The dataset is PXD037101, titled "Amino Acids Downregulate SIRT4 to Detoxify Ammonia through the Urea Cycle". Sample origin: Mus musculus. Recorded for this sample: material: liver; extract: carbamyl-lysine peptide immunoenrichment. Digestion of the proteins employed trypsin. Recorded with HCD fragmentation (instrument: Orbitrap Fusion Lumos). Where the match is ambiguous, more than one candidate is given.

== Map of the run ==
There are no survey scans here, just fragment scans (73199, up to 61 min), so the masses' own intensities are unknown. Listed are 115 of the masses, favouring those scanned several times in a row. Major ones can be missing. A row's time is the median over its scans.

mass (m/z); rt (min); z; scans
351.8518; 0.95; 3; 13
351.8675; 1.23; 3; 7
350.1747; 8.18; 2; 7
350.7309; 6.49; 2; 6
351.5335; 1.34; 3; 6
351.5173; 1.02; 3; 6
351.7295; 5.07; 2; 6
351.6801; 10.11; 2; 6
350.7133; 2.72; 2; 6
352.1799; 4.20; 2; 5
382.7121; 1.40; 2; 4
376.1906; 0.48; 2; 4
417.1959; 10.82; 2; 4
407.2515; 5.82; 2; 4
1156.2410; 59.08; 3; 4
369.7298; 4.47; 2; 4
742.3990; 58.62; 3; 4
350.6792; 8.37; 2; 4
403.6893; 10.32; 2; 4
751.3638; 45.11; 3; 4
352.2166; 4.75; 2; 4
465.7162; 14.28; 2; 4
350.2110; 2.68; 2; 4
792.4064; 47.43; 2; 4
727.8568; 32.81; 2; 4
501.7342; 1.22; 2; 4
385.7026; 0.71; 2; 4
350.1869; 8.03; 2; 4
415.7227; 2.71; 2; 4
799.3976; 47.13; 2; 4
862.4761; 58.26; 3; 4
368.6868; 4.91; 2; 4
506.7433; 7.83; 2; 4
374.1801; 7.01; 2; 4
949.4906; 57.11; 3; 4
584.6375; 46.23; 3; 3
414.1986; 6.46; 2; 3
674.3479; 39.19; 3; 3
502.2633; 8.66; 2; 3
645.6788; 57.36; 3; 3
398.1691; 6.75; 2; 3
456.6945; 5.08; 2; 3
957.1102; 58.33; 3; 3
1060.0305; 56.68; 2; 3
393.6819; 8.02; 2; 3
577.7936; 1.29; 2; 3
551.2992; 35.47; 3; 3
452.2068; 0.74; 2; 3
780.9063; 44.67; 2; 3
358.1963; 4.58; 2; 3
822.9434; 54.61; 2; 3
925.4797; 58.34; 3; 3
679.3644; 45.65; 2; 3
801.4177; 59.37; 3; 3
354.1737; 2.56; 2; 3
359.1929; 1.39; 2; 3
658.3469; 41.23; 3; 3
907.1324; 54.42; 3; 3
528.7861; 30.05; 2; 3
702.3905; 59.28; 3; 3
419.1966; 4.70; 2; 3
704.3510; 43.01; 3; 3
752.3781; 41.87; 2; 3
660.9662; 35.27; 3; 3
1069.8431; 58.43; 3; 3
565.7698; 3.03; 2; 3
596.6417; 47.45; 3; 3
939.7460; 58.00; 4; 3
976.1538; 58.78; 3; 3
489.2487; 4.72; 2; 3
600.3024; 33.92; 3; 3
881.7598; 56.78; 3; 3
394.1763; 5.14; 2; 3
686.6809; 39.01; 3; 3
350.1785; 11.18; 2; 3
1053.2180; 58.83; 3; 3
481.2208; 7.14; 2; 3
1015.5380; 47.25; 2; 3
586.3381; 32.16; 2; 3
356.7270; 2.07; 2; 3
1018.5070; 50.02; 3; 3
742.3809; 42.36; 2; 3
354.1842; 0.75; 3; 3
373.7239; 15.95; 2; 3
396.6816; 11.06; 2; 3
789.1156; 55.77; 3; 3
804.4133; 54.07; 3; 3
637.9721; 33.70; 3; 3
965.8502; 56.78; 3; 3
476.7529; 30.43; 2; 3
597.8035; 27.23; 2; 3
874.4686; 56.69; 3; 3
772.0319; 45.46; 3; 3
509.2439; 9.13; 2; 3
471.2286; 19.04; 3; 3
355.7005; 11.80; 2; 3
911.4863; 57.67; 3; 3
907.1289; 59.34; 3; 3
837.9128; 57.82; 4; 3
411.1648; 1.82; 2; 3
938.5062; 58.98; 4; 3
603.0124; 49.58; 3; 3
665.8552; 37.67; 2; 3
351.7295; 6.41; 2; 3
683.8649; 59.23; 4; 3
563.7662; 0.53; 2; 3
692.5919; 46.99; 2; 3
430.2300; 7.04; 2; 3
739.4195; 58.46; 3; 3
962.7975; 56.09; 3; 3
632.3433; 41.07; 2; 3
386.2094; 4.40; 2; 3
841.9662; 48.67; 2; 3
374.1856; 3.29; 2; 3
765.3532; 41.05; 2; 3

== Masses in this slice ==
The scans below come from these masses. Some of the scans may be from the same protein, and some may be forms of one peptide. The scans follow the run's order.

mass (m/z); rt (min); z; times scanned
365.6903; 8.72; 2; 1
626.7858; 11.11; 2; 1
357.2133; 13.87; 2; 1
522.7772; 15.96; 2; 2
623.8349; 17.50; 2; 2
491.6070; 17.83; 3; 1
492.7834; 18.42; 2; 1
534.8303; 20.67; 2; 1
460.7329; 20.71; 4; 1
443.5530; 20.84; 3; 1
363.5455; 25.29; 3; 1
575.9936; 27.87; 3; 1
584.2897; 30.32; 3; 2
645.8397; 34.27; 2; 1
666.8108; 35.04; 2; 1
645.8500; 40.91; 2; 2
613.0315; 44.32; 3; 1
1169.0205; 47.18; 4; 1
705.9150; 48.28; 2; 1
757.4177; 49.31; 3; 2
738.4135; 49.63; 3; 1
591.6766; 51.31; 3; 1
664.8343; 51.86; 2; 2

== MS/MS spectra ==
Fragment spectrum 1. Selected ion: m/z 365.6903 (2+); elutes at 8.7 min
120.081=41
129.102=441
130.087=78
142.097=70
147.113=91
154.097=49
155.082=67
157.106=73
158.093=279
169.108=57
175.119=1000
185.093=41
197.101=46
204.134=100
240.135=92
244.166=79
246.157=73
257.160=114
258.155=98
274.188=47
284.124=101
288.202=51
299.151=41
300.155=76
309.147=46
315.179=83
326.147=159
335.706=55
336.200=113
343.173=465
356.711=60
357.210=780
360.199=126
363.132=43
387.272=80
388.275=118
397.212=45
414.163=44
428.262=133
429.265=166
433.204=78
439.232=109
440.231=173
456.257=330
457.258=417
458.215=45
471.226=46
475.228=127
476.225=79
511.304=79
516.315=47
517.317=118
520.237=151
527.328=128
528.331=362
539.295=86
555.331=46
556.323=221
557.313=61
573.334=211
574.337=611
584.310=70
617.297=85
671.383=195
Interpretation: IPSGGDGK - 90%
Protein: Integrin alpha-1 (Itga1, Q3V3R4)
Fragment annotation: 129.102 [y1-H2O] | 520.237 [y6] | 204.134 [y2] | 147.113 [y1] | 130.087 [y1-NH3] | 433.204 [y5] | 309.147 [y7^2]

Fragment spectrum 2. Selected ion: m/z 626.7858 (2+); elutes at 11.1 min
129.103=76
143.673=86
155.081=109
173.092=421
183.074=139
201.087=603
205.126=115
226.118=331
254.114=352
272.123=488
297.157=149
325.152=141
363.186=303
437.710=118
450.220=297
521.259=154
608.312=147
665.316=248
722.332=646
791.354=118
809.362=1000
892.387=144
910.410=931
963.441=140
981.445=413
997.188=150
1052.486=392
Interpretation: EAAATSGGSASSEK - 99%
Protein: Electron transfer flavoprotein subunit alpha, mitochondrial (Etfa, Q99LC5)
Fragment annotation: 809.362 [y9] | 910.410 [y10] | 722.332 [y8] | 201.087 [b2] | 272.123 [b3] | 173.092 [a2] | 981.445 [y11] | 1052.486 [y12] | 254.114 [b3-H2O] | 363.186 [y3] | 450.220 [y4] | 665.316 [y7] | 521.259 [y5] | 325.152 [b4-H2O] | 963.441 [y11-H2O] | 183.074 [b2-H2O] | 791.354 [y9-H2O] | 129.103 [y1-H2O]

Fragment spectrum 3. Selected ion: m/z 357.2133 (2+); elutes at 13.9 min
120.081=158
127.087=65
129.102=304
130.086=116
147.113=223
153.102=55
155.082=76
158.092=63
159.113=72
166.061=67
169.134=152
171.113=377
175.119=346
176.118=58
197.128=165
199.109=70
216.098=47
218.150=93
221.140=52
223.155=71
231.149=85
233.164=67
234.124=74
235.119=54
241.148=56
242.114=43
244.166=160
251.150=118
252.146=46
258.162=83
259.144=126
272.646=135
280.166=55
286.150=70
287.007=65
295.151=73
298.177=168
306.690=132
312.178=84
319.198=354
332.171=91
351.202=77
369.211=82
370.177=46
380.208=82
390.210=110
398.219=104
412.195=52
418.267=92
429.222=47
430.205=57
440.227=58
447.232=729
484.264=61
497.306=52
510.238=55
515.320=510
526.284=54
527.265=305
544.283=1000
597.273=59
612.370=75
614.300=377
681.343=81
Interpretation: TPPVTAK - 99%
Protein: 7-dehydrocholesterol reductase (Dhcr7, O88455)
Fragment annotation: 515.320 [y5] | 171.113 [a2] | 319.198 [y3] | 129.102 [y1-H2O] | 147.113 [y1] | 298.177 [y6-NH3^2] | 306.690 [y6^2] | 130.086 [y1-NH3] | 218.150 [y2] | 418.267 [y4] | 258.162 [y5^2] | 369.211 [PVTA internal] | 612.370 [y6] | 199.109 [b2] | 497.306 [y5-H2O]
Probable second peptide in the scan: KFLHPGSQR, charge 3, m/z 357.20; its peaks: 175.119 [y1] | 390.210 [y3] | 447.232 [y4] | 544.283 [y5] | 681.343 [y6]

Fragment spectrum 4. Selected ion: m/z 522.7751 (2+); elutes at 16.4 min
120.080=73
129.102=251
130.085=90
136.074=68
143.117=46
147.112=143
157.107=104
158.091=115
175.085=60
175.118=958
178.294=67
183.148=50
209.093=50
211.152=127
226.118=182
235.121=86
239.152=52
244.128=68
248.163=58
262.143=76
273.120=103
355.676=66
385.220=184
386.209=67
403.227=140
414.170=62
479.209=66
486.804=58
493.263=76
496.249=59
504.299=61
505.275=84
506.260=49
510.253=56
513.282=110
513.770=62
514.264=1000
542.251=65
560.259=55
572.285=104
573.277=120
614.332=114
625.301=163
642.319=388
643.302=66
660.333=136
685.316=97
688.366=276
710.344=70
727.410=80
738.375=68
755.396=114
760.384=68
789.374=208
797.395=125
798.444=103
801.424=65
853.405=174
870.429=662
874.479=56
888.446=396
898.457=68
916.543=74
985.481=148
Interpretation: RVEQELDR - 99%
Protein: N-acylglucosamine 2-epimerase (Renbp, P82343)
Fragment annotation: 514.264 [precursor-NH3^2] | 175.118 [y1] | 870.429 [b7] | 888.446 [y7] | 642.319 [b5] | 789.374 [y6] | 385.220 [b3] | 853.405 [b7-NH3] | 625.301 [b5-NH3] | 403.227 [y3] | 660.333 [y5] | 158.091 [y1-NH3] | 755.396 [b6] | 513.282 [b4] | 157.107 [y1-H2O] | 273.120 [y2-NH3] | 727.410 [a6] | 738.375 [b6-NH3] | 386.209 [y3-NH3] | 643.302 [y5-NH3] | 513.770 [precursor-H2O^2] | 496.249 [b4-NH3] | 239.152 [b2-NH3]

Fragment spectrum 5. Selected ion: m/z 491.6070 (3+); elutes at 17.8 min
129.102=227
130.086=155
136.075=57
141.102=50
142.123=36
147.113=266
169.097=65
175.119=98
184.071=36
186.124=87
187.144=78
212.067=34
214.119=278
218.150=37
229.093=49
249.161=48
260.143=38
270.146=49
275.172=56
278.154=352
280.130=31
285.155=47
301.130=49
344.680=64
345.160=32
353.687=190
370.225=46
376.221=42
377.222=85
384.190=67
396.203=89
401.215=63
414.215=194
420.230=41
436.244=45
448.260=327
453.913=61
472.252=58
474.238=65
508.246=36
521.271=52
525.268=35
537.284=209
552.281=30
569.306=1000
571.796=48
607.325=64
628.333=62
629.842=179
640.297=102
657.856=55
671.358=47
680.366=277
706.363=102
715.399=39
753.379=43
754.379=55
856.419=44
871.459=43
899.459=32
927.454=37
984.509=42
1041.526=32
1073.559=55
Interpretation: LTK(cam)SDRPELTGAK - 90%
Protein: Electron transfer flavoprotein subunit alpha, mitochondrial (Etfa, Q99LC5)
Fragment annotation: 680.366 [y12^2] | 147.113 [y1] | 129.102 [y1-H2O] | 537.284 [y10^2] | 629.842 [y11^2] | 130.086 [y1-NH3] | 187.144 [a2] | 628.333 [b11^2] | 453.913 [y12^3] | 275.172 [y3] | 1073.559 [y10] | 671.358 [y12-H2O^2] | 376.221 [y4] | 984.509 [b8] | 420.230 [y11^3] | 715.399 [y7] | 218.150 [y2]

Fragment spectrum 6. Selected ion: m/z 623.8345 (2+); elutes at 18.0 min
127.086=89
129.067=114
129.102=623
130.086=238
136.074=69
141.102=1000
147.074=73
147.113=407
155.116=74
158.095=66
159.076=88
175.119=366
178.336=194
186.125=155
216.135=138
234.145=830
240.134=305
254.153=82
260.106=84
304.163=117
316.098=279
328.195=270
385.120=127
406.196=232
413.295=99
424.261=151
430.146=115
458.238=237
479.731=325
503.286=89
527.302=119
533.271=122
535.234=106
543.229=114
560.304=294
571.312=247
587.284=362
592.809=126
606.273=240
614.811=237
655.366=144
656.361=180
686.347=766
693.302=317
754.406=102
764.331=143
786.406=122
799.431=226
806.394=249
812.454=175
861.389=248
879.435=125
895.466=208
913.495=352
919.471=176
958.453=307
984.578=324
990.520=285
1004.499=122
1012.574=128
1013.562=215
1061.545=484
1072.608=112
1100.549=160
Interpretation: K(cam)AAIISAEGDSK - 60% or (cam)-KAAIISAEGDSK - 30%
Protein: Prohibitin 1 (Phb1, P67778)
Fragment annotation for the first candidate: 234.145 [y2] | 129.102 [y1-H2O] | 1061.545 [y11] | 147.113 [y1] | 693.302 [y7] | 240.134 [b2-NH3] | 990.520 [y10] | 328.195 [b3] | 806.394 [y8] | 606.273 [y6] | 130.086 [y1-NH3] | 406.196 [y4] | 919.471 [y9] | 1100.549 [b11] | 424.261 [b4-NH3] | 216.135 [y2-H2O] | 535.234 [y5]

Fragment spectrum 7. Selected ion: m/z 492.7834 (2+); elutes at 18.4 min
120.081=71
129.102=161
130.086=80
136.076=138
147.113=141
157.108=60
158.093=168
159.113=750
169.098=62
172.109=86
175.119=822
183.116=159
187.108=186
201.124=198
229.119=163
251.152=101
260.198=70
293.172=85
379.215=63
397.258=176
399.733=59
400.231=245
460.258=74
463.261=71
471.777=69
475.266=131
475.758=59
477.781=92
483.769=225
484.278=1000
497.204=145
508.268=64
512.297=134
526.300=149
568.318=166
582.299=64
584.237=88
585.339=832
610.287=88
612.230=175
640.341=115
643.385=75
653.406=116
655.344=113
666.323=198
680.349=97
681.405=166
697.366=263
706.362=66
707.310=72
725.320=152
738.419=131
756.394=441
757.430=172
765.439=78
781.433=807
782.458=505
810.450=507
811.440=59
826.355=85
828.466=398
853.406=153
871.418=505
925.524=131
Interpretation: SVGRPALER - 99%
Protein: Dipeptidyl peptidase 3 (Dpp3, Q99KK7)
Fragment annotation: 585.339 [y5] | 175.119 [y1] | 781.433 [y7-NH3] | 159.113 [a2] | 810.450 [b8] | 782.458 [a8] | 400.231 [b4] | 187.108 [b2] | 158.093 [y1-NH3] | 681.405 [b7] | 568.318 [b6] | 653.406 [a7] | 293.172 [y5^2] | 169.098 [b2-H2O] | 157.108 [y1-H2O] | 399.733 [y7^2]

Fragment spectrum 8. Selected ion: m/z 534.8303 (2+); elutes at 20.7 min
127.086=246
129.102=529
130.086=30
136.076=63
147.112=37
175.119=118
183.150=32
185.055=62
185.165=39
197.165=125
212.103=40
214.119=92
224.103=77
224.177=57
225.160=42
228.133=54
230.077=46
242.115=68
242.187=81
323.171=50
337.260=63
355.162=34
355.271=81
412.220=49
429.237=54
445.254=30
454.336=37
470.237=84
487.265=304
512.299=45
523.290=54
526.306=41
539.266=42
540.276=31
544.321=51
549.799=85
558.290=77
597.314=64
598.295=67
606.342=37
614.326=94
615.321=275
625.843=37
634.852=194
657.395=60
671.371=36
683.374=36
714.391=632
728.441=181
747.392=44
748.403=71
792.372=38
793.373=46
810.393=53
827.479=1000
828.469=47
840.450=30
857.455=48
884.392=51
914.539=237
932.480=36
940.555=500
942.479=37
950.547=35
Interpretation: KLIVQPNTR - 99%
Protein: Dipeptidyl peptidase 3 (Dpp3, Q99KK7)
Fragment annotation: 827.479 [y7] | 714.391 [y6] | 940.555 [y8] | 487.265 [y4] | 615.321 [y5] | 175.119 [y1] | 470.237 [y4-NH3] | 242.187 [b2] | 355.271 [b3] | 598.295 [y5-NH3] | 597.314 [y5-H2O] | 337.260 [b3-H2O] | 224.177 [b2-H2O] | 228.133 [VQ internal] | 225.160 [b2-NH3] | 212.103 [PN internal] | 454.336 [b4]

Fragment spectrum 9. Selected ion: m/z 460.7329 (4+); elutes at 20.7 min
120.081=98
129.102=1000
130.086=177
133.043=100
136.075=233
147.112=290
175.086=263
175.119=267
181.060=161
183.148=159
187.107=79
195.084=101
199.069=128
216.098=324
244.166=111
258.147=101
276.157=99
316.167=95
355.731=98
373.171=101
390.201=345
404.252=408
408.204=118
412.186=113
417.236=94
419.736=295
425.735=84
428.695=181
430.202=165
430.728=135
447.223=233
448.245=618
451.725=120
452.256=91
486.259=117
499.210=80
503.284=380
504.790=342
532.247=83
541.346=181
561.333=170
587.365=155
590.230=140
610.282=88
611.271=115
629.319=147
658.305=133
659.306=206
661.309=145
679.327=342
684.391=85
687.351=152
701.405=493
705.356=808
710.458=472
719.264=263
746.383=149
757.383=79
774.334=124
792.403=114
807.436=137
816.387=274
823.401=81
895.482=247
Interpretation: KGDEC(cam)ELLGHNK(cam)NIR - 70%
Protein: Elongation factor Tu, mitochondrial (Tufm, Q8BFR5), if the peptide is right
Fragment annotation: 448.245 [y7^2] | 701.405 [y5] | 504.790 [y8^2] | 419.736 [y6^2] | 175.119 [y1] | 719.264 [b6] | 895.482 [y7] | 561.333 [y9^2] | 587.365 [y4] | 590.230 [b5] | 412.186 [b4-H2O] | 133.043 [imm. C(cam)] | 684.391 [y5-NH3]

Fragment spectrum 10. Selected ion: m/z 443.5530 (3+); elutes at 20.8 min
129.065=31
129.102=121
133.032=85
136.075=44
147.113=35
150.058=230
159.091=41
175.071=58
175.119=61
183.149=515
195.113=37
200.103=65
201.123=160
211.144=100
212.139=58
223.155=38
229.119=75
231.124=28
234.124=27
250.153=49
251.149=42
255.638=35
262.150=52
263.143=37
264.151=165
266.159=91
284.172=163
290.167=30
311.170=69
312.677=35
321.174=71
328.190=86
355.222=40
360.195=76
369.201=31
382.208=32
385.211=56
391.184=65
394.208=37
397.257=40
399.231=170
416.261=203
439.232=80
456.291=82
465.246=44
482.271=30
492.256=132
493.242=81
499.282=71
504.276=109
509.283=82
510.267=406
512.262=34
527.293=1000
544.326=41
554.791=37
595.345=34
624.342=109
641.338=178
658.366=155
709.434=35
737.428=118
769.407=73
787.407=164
Interpretation: DSELDKHLESR - 90%
Protein: Protein phosphatase 1B (Ppm1b, P36993)
Fragment annotation: 641.338 [y5] | 504.276 [y4] | 321.174 [y5^2] | 499.282 [y8^2] | 175.119 [y1] | 175.071 [a2] | 262.150 [y2] | 554.791 [y9-H2O^2]
Probable second peptide in the scan: KAQAQPIM, charge 2, m/z 443.74; its peaks: 150.058 [y1] | 263.143 [y2] | 360.195 [y3] | 527.293 [b5] | 624.342 [b6] | 737.428 [b7]

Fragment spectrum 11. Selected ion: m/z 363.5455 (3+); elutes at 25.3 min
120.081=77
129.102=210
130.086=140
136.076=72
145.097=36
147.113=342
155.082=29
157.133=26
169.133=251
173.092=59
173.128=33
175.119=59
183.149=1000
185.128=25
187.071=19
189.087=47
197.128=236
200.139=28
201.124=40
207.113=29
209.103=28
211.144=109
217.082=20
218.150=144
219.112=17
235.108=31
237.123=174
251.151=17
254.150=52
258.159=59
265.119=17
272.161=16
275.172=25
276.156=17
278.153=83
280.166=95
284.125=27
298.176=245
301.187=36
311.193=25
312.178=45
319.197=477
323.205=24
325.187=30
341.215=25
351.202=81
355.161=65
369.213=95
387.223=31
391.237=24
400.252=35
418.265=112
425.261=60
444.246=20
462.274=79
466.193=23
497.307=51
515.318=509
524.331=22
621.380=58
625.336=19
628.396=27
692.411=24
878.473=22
Interpretation: LPGEAPVIHR - 99%
Protein: Golgi-specific brefeldin A-resistance guanine nucleotide exchange factor 1 (Gbf1, Q6DFZ1)
Fragment annotation: 183.149 [a2] | 211.144 [b2] | 355.161 [PGEA internal] | 425.261 [y3] | 175.119 [y1] | 621.380 [y5] | 312.178 [y2] | 284.125 [PGE internal] | 311.193 [y5^2] | 692.411 [y6] | 878.473 [y8] | 524.331 [y4]

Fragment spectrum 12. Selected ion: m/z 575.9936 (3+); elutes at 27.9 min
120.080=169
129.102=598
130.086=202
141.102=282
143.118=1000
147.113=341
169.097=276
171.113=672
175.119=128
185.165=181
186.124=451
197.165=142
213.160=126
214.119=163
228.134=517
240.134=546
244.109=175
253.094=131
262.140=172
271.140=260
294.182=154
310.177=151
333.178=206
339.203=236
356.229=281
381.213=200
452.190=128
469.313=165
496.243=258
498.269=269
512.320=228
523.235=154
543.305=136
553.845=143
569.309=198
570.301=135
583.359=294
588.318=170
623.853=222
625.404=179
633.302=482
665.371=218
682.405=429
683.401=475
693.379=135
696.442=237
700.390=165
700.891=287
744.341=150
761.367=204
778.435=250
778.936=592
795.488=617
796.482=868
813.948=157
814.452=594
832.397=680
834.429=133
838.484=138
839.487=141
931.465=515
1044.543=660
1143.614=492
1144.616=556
Interpretation: VAGVAK(cam)VLVAQHDAYK - 75%
Protein: Electron transfer flavoprotein subunit alpha, mitochondrial (Etfa, Q99LC5), if the peptide is right
Fragment annotation: 143.118 [a2] | 832.397 [y7] | 171.113 [b2] | 1044.543 [y9] | 129.102 [y1-H2O] | 1144.616 [y10 M+1] | 228.134 [b3] | 931.465 [y8] | 1143.614 [y10] | 633.302 [y5] | 147.113 [y1] | 583.359 [b6] | 356.229 [VAK(cam) internal] | 496.243 [y4] | 778.435 [y14^2] | 761.367 [y6] | 130.086 [y1-NH3] | 381.213 [y3] | 469.313 [AK(cam)VL internal] | 700.390 [y12^2] | 813.948 [y15^2] | 310.177 [y2] | 744.341 [y6-NH3] | 452.190 [AQHD internal]

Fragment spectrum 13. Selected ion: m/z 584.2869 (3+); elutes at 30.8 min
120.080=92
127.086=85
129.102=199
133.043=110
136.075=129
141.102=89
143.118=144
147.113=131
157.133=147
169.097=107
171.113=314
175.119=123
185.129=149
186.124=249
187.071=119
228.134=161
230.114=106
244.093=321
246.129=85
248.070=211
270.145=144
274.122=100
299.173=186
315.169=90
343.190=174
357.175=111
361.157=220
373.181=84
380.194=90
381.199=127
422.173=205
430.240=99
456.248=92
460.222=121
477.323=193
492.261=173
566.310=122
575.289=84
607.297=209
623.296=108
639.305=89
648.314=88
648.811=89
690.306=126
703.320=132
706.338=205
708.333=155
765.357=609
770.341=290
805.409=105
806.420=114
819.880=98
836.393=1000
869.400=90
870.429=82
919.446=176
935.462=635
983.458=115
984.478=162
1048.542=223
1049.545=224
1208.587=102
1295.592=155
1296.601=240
Interpretation: LGGEVSC(cam)LVAGTK(cam)C(cam)DK - 90%
Protein: Electron transfer flavoprotein subunit alpha, mitochondrial (Etfa, Q99LC5)
Fragment annotation: 836.393 [y7] | 935.462 [y8] | 765.357 [y6] | 244.093 [GGE internal] | 171.113 [b2] | 1296.601 [y11 M+1] | 1049.545 [y9 M+1] | 1048.542 [y9] | 361.157 [SC(cam)L internal] | 248.070 [SC(cam) internal] | 607.297 [y4] | 422.173 [y3] | 129.102 [y1-H2O] | 228.134 [b3] | 1295.592 [y11] | 708.333 [y5] | 143.118 [a2] | 703.320 [b7] | 147.113 [y1] | 460.222 [VSC(cam)L internal] | 187.071 [GE internal] | 357.175 [b4] | 133.043 [imm. C(cam)] | 230.114 [AGT internal] | 1208.587 [y10] | 274.122 [C(cam)L internal] | 456.248 [b5] | 639.305 [y11-H2O^2] | 648.811 [y11^2 M+1] | 648.314 [y11^2] | 246.129 [C(cam)L-CO internal]

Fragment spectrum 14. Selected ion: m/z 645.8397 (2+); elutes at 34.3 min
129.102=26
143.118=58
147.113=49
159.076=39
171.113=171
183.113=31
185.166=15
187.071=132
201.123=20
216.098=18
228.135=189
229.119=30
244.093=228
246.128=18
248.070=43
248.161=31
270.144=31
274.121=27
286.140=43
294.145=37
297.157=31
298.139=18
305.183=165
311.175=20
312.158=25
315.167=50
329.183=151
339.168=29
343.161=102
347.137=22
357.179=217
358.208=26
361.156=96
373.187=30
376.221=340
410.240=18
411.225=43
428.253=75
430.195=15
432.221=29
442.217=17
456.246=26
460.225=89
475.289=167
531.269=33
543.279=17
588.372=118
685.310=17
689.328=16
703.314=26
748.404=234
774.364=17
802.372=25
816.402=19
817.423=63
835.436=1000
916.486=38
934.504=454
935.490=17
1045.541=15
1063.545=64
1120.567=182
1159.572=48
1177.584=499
Relative to scan 13, the neutral mass is about 460.17 Da lighter. Shared peaks include scan 13's b2, b3, b4, b5, b7 and y1. Shifted by that mass: scan 13's y5 to 248.161 (y2 here), y6 to 305.183 (y3 here), y7 to 376.221 (y4 here), y8 to 475.289 (y5 here), y9 to 588.372 (y6 here).
Interpretation: LGGEVSC(cam)LVAGTK - 99%
Protein: Electron transfer flavoprotein subunit alpha, mitochondrial (Etfa, Q99LC5)
Fragment annotation: 835.436 [y8] | 1177.584 [y12] | 934.504 [y9] | 376.221 [y4] | 748.404 [y7] | 244.093 [GGE internal] | 357.179 [b4] | 228.135 [b3] | 1120.567 [y11] | 171.113 [b2] | 475.289 [y5] | 305.183 [y3] | 329.183 [a4] | 187.071 [GE internal] | 588.372 [y6] | 343.161 [GGEV internal] | 361.156 [SC(cam)L internal] | 460.225 [VSC(cam)L internal] | 428.253 [a5] | 1063.545 [y10] | 817.423 [y8-H2O] | 143.118 [a2] | 147.113 [y1] | 1159.572 [y12-H2O] | 248.070 [SC(cam) internal] | 286.140 [GEV internal] | 159.076 [GT internal] | 916.486 [y9-H2O] | 248.161 [y2] | 229.119 [EV internal] | 339.168 [b4-H2O] | 274.121 [C(cam)L internal] | 129.102 [y1-H2O] | 456.246 [b5] | 703.314 [b7] | 358.208 [y4-H2O] | 347.137 [VSC(cam) internal] | 201.123 [EV-CO internal] | 816.402 [b8] | 246.128 [C(cam)L-CO internal] | 543.279 [b6] | 1045.541 [y10-H2O]

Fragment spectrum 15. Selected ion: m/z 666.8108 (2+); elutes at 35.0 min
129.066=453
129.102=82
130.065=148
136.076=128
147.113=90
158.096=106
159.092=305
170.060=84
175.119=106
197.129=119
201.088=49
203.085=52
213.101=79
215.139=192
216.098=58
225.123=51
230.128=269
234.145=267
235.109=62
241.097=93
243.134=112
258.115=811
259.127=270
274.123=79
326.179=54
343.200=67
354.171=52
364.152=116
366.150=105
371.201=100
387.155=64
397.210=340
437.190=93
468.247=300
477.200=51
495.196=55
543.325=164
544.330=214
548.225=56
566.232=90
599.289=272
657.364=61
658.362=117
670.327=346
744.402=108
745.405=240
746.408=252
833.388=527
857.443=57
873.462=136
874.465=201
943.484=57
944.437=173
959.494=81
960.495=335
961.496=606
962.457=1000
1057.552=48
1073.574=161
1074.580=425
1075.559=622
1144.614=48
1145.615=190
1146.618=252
Interpretation: GAEIEYAMAYSK - 99%
Protein: Myeloid-derived growth factor (Mydgf, Q9CPT4)
Fragment annotation: 833.388 [y7] | 129.066 [b2] | 670.327 [y6] | 397.210 [y3] | 468.247 [y4] | 599.289 [y5] | 234.145 [y2] | 136.076 [imm. Y] | 364.152 [EYA internal] | 366.150 [YAM internal] | 437.190 [YAMA internal] | 147.113 [y1] | 129.102 [y1-H2O] | 274.123 [AMA internal] | 495.196 [EYAM internal]

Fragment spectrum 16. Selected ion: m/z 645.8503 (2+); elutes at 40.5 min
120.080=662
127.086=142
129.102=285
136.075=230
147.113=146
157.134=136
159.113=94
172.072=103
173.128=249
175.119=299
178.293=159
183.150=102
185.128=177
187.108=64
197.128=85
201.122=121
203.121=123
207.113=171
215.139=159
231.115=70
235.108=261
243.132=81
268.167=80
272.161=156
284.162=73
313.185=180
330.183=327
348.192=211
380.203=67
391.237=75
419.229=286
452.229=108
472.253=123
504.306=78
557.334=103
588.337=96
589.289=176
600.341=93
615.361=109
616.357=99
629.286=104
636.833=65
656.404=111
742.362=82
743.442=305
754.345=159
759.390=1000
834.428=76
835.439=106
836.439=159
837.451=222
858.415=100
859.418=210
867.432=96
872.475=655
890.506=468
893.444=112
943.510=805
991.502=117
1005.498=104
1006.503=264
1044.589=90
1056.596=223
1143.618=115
Interpretation: FSIAILGHYNR - 99%
Protein: Integrin alpha-1 (Itga1, Q3V3R4)
Fragment annotation: 759.390 [y6] | 943.510 [y8] | 120.080 [imm. F] | 872.475 [y7] | 330.183 [b3-H2O] | 175.119 [y1] | 419.229 [b4] | 235.108 [b2] | 173.128 [SI-CO internal] | 136.075 [imm. Y] | 1056.596 [y9] | 348.192 [b3] | 185.128 [IA internal] | 589.289 [y4] | 207.113 [a2] | 272.161 [SIA internal] | 157.134 [IA-CO internal] | 201.122 [SI internal] | 1143.618 [y10] | 452.229 [y3] | 629.286 [y5-NH3] | 742.362 [y6-NH3] | 391.237 [a4] | 380.203 [y6^2]

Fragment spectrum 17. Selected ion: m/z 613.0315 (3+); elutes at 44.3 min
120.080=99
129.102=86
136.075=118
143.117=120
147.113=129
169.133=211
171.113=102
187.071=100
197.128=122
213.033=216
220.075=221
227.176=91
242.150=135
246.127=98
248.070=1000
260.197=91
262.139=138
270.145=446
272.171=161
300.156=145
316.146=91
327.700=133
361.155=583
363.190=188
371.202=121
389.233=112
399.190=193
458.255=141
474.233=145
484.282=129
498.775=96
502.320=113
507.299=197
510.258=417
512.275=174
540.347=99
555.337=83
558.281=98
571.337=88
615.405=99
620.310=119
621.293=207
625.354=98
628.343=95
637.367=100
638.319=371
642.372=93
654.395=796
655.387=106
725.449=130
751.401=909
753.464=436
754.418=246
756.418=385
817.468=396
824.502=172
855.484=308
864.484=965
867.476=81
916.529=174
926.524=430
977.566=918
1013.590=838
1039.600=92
Interpretation: VAAK(cam)LNVAPVSDIIEIK - 70%
Protein: Electron transfer flavoprotein subunit alpha, mitochondrial (Etfa, Q99LC5), if the peptide is right
Fragment annotation: 1013.590 [y9] | 654.395 [b6] | 753.464 [b7] | 817.468 [y7] | 507.299 [y9^2] | 399.190 [PVSD internal] | 916.529 [y8] | 824.502 [b8] | 242.150 [b3] | 327.700 [b6^2] | 147.113 [y1] | 143.117 [a2] | 502.320 [y4] | 389.233 [y3] | 171.113 [b2] | 637.367 [b6-NH3] | 540.347 [b5] | 615.405 [y5] | 625.354 [PVSDII internal] | 498.775 [y9-NH3^2] | 260.197 [y2] | 129.102 [y1-H2O]

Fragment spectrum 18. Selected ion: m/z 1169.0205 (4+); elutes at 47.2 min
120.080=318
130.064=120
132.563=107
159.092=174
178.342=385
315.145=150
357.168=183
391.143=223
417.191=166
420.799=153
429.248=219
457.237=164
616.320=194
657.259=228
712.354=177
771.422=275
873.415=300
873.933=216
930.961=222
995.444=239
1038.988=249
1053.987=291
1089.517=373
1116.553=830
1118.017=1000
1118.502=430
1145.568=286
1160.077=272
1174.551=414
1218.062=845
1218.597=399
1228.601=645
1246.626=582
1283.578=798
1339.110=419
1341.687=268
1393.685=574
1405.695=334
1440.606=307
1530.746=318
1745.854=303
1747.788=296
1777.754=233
Interpretation: FTC(cam)TFTYASQGGTNEQWQMSLGTSEDSQHFTC(cam)TIWRPQGK - 90%
Protein: Myeloid-derived growth factor (Mydgf, Q9CPT4)
Fragment annotation: 1118.017 [y19^2] | 1218.062 [y21^2] | 1283.578 [y22^2] | 1228.601 [y10-H2O] | 1246.626 [y10] | 1393.685 [y11] | 1339.110 [y23-NH3^2] | 1174.551 [y20^2] | 1089.517 [y18^2] | 1530.746 [y12] | 120.080 [imm. F] | 1745.854 [y14] | 873.415 [y14^2] | 1145.568 [y9] | 771.422 [y6] | 1038.988 [y17^2] | 995.444 [y16^2] | 657.259 [b5] | 391.143 [b3-H2O] | 930.961 [y15^2] | 429.248 [y4] | 159.092 [imm. W] | 315.145 [QW internal]

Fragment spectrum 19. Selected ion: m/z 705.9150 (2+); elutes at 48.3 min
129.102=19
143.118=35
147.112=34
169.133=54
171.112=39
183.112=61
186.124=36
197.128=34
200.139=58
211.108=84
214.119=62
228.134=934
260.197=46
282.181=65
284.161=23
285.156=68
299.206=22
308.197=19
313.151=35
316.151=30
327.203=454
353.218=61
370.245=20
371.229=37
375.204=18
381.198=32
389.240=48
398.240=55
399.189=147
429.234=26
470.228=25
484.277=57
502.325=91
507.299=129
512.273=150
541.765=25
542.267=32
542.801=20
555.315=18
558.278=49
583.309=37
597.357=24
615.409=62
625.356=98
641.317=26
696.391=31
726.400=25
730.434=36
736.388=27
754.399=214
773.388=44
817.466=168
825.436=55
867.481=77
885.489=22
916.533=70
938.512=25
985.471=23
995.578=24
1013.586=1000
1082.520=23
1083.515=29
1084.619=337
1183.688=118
Interpretation: LNVAPVSDIIEIK - 99%
Protein: Electron transfer flavoprotein subunit alpha, mitochondrial (Etfa, Q99LC5)
Fragment annotation: 1013.586 [y9] | 228.134 [b2] | 327.203 [b3] | 1084.619 [y10] | 817.466 [y7] | 512.273 [PVSDI internal] | 399.189 [PVSD internal] | 507.299 [y9^2] | 1183.688 [y11] | 625.356 [PVSDII internal] | 502.325 [y4] | 211.108 [b2-NH3] | 916.533 [y8] | 285.156 [NVA internal] | 214.119 [NV internal] | 615.409 [y5] | 200.139 [a2] | 398.240 [b4] | 169.133 [PV-CO internal] | 389.240 [y3] | 260.197 [y2] | 171.112 [VA internal] | 371.229 [y3-H2O] | 730.434 [y6] | 186.124 [NV-CO internal] | 143.118 [VA-CO internal] | 147.112 [y1] | 197.128 [PV internal] | 316.151 [SDI internal] | 429.234 [SDII internal] | 995.578 [y9-H2O] | 284.161 [PVS internal] | 299.206 [a3] | 370.245 [a4] | 129.102 [y1-H2O]

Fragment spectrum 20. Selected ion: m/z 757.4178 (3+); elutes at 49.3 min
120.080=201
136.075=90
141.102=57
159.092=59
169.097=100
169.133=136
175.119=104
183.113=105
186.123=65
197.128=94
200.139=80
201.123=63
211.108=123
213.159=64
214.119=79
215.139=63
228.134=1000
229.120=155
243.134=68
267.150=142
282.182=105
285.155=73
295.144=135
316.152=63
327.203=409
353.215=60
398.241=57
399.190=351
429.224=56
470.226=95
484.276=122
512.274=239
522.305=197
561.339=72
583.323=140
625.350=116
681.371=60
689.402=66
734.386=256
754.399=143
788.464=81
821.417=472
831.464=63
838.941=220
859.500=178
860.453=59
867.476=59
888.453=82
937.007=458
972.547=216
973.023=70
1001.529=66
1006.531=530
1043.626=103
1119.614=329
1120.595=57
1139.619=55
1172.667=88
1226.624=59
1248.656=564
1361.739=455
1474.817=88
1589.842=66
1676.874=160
Relative to scan 19, this peptide measures about 859.42 Da heavier. The peaks in common include that scan's b2, b3 and b4. Shifted by that mass: that scan's y1 to 1006.531 (y8 here), y2 to 1119.614 (y9 here), y3 to 1248.656 (y10 here), y4 to 1361.739 (y11 here), y5 to 1474.817 (y12 here).
Interpretation: LNVAPVSDIIEIK(cam)SPDTFVR - 90%
Protein: Electron transfer flavoprotein subunit alpha, mitochondrial (Etfa, Q99LC5)
Fragment annotation: 228.134 [b2] | 1248.656 [y10] | 1006.531 [y8] | 821.417 [y7] | 937.007 [y16^2] | 1361.739 [y11] | 327.203 [b3] | 399.190 [PVSD internal] | 1119.614 [y9] | 734.386 [y6] | 512.274 [PVSDI internal] | 838.941 [y14^2] | 120.080 [imm. F] | 522.305 [y4] | 1676.874 [y14] | 229.120 [DI internal] | 169.133 [PV-CO internal] | 211.108 [b2-NH3] | 175.119 [y1] | 169.097 [AP internal] | 197.128 [PV internal] | 1474.817 [y12] | 200.139 [a2] | 214.119 [NV internal] | 285.155 [NVA internal] | 243.134 [IE internal] | 1589.842 [y13] | 186.123 [NV-CO internal] | 201.123 [DI-CO internal] | 215.139 [IE-CO internal] | 316.152 [SDI internal] | 681.371 [y11^2] | 141.102 [AP-CO internal] | 398.241 [b4]

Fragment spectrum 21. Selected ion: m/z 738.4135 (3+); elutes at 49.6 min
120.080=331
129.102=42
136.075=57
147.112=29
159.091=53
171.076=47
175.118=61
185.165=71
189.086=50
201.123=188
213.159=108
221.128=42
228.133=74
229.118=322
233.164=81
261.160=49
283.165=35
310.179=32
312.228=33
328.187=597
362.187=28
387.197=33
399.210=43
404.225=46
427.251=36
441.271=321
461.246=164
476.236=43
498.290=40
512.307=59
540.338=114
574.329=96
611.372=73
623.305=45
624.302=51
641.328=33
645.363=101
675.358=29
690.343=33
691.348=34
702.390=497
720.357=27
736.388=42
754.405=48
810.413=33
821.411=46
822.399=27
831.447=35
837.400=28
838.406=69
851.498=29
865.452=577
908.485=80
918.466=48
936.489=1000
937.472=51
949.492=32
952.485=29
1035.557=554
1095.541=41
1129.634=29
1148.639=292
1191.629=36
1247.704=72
Interpretation: LNVAPVSDIIEIKSPDTFVR - 40%
Protein: Electron transfer flavoprotein subunit alpha, mitochondrial (Etfa, Q99LC5), if the peptide is right
Fragment annotation: 120.080 [imm. F] | 908.485 [y16^2] | 228.133 [b2] | 175.118 [y1] | 404.225 [y3-NH3] | 821.411 [y7] | 1191.629 [y10] | 949.492 [y8] | 310.179 [b3-NH3]
Probable second peptide in the scan: DIVLVAYGALGTQR, charge 2, m/z 738.41; its peaks: 229.118 [b2] | 328.187 [b3] | 441.271 [b4] | 461.246 [y4] | 540.338 [b5] | 574.329 [y5] | 611.372 [b6] | 645.363 [y6] | 702.390 [y7] | 865.452 [y8] | 936.489 [y9] | 1035.557 [y10] | 1148.639 [y11] | 1247.704 [y12]

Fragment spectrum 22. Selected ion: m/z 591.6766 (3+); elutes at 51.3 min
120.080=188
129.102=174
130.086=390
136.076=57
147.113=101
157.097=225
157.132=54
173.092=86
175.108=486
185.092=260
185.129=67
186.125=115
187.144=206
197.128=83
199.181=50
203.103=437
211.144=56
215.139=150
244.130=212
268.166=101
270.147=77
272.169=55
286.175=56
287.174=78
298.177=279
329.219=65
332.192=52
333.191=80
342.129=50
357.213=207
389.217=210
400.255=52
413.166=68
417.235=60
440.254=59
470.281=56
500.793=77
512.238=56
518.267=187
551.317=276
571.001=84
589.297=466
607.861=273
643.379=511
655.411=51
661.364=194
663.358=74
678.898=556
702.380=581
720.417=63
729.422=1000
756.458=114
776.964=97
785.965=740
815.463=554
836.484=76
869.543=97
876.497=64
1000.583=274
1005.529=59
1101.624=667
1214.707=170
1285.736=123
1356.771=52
Interpretation: TTLTAAITK(cam)ILAEGGGAK - 90%
Protein: Elongation factor Tu, mitochondrial (Tufm, Q8BFR5)
Fragment annotation: 729.422 [y15^2] | 785.965 [y16^2] | 1101.624 [y11] | 702.380 [y8] | 678.898 [y14^2] | 815.463 [y9] | 643.379 [y13^2] | 175.108 [a2] | 589.297 [y7] | 203.103 [b2] | 130.086 [y1-NH3] | 298.177 [b3-H2O] | 551.317 [y11^2] | 1000.583 [y10] | 607.861 [y12^2] | 185.092 [b2-H2O] | 244.130 [TAA internal] | 389.217 [y5] | 357.213 [LTAA internal] | 187.144 [TL-CO internal] | 129.102 [y1-H2O] | 1214.707 [y12] | 215.139 [TL internal] | 1285.736 [y13] | 147.113 [y1] | 268.166 [LTA-H2O internal] | 776.964 [y16-H2O^2] | 173.092 [TA internal] | 197.128 [TL-H2O internal] | 287.174 [TK(cam) internal] | 500.793 [y10^2] | 836.484 [y17^2] | 185.129 [AI internal] | 720.417 [y15-H2O^2] | 417.235 [b4] | 286.175 [LTA internal] | 157.132 [AI-CO internal] | 400.255 [ITK(cam) internal] | 1356.771 [y14] | 332.192 [y4]

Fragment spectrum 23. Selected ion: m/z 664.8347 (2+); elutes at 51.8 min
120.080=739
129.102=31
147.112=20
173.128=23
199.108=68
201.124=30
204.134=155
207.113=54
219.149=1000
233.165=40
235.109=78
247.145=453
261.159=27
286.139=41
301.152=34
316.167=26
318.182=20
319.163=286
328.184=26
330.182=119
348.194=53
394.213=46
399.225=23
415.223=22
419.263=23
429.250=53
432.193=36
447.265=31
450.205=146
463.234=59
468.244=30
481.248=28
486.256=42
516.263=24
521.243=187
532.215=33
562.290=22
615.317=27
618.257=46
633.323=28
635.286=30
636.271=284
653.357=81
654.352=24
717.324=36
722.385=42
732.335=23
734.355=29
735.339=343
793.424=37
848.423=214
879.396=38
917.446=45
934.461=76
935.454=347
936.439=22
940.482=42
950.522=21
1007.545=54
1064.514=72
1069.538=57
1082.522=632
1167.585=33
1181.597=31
Interpretation: not identified

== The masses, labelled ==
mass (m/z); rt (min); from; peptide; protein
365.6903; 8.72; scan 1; IPSGGDGK; Itga1
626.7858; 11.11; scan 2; EAAATSGGSASSEK; Etfa
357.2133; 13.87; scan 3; TPPVTAK; Dhcr7
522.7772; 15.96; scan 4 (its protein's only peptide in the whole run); RVEQELDR; Renbp (rests on one peptide)
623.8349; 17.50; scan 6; K(cam)AAIISAEGDSK (site uncertain); Phb1
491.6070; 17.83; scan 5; LTK(cam)SDRPELTGAK; Etfa
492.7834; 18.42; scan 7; SVGRPALER; Dpp3
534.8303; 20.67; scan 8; KLIVQPNTR; Dpp3
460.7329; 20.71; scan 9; KGDEC(cam)ELLGHNK(cam)NIR (uncertain); Tufm, if the peptide is right
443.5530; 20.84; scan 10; DSELDKHLESR; Ppm1b
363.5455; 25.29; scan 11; LPGEAPVIHR; Gbf1
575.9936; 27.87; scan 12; VAGVAK(cam)VLVAQHDAYK (uncertain); Etfa, if the peptide is right
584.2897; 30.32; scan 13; LGGEVSC(cam)LVAGTK(cam)C(cam)DK; Etfa
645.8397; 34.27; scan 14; LGGEVSC(cam)LVAGTK; Etfa
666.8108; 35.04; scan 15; GAEIEYAMAYSK; Mydgf
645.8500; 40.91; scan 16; FSIAILGHYNR; Itga1
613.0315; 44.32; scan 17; VAAK(cam)LNVAPVSDIIEIK (uncertain); Etfa, if the peptide is right
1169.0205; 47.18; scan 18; FTC(cam)TFTYASQGGTNEQWQMSLGTSEDSQHFTC(cam)TIWRPQGK; Mydgf
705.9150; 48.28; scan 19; LNVAPVSDIIEIK; Etfa
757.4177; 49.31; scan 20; LNVAPVSDIIEIK(cam)SPDTFVR; Etfa
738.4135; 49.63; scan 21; LNVAPVSDIIEIKSPDTFVR (only a guess); Etfa, if the peptide is right
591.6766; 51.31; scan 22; TTLTAAITK(cam)ILAEGGGAK; Tufm
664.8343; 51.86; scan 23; unlabelled; -

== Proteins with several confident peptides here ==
- Scans 1 and 16: 2 peptides of Integrin alpha-1 (Itga1, Q3V3R4). These scans cover residues 305-315 and 620-627 of its 1179 residues.
- Scans 2, 5, 13, 14, 19 and 20: 6 peptides of Electron transfer flavoprotein subunit alpha, mitochondrial (Etfa, Q99LC5). These scans cover residues 47-62, 127-146, 174-187 and 204-216 of its 333 residues. Scans 12, 17 and 21 may belong here too.
- Scans 7 and 8: 2 peptides of Dipeptidyl peptidase 3 (Dpp3, Q99KK7). These scans cover residues 612-620 and 670-678 of its 738 residues.
- Scans 15 and 18: 2 peptides of Myeloid-derived growth factor (Mydgf, Q9CPT4). These scans cover residues 54-93 and 107-118 of its 166 residues.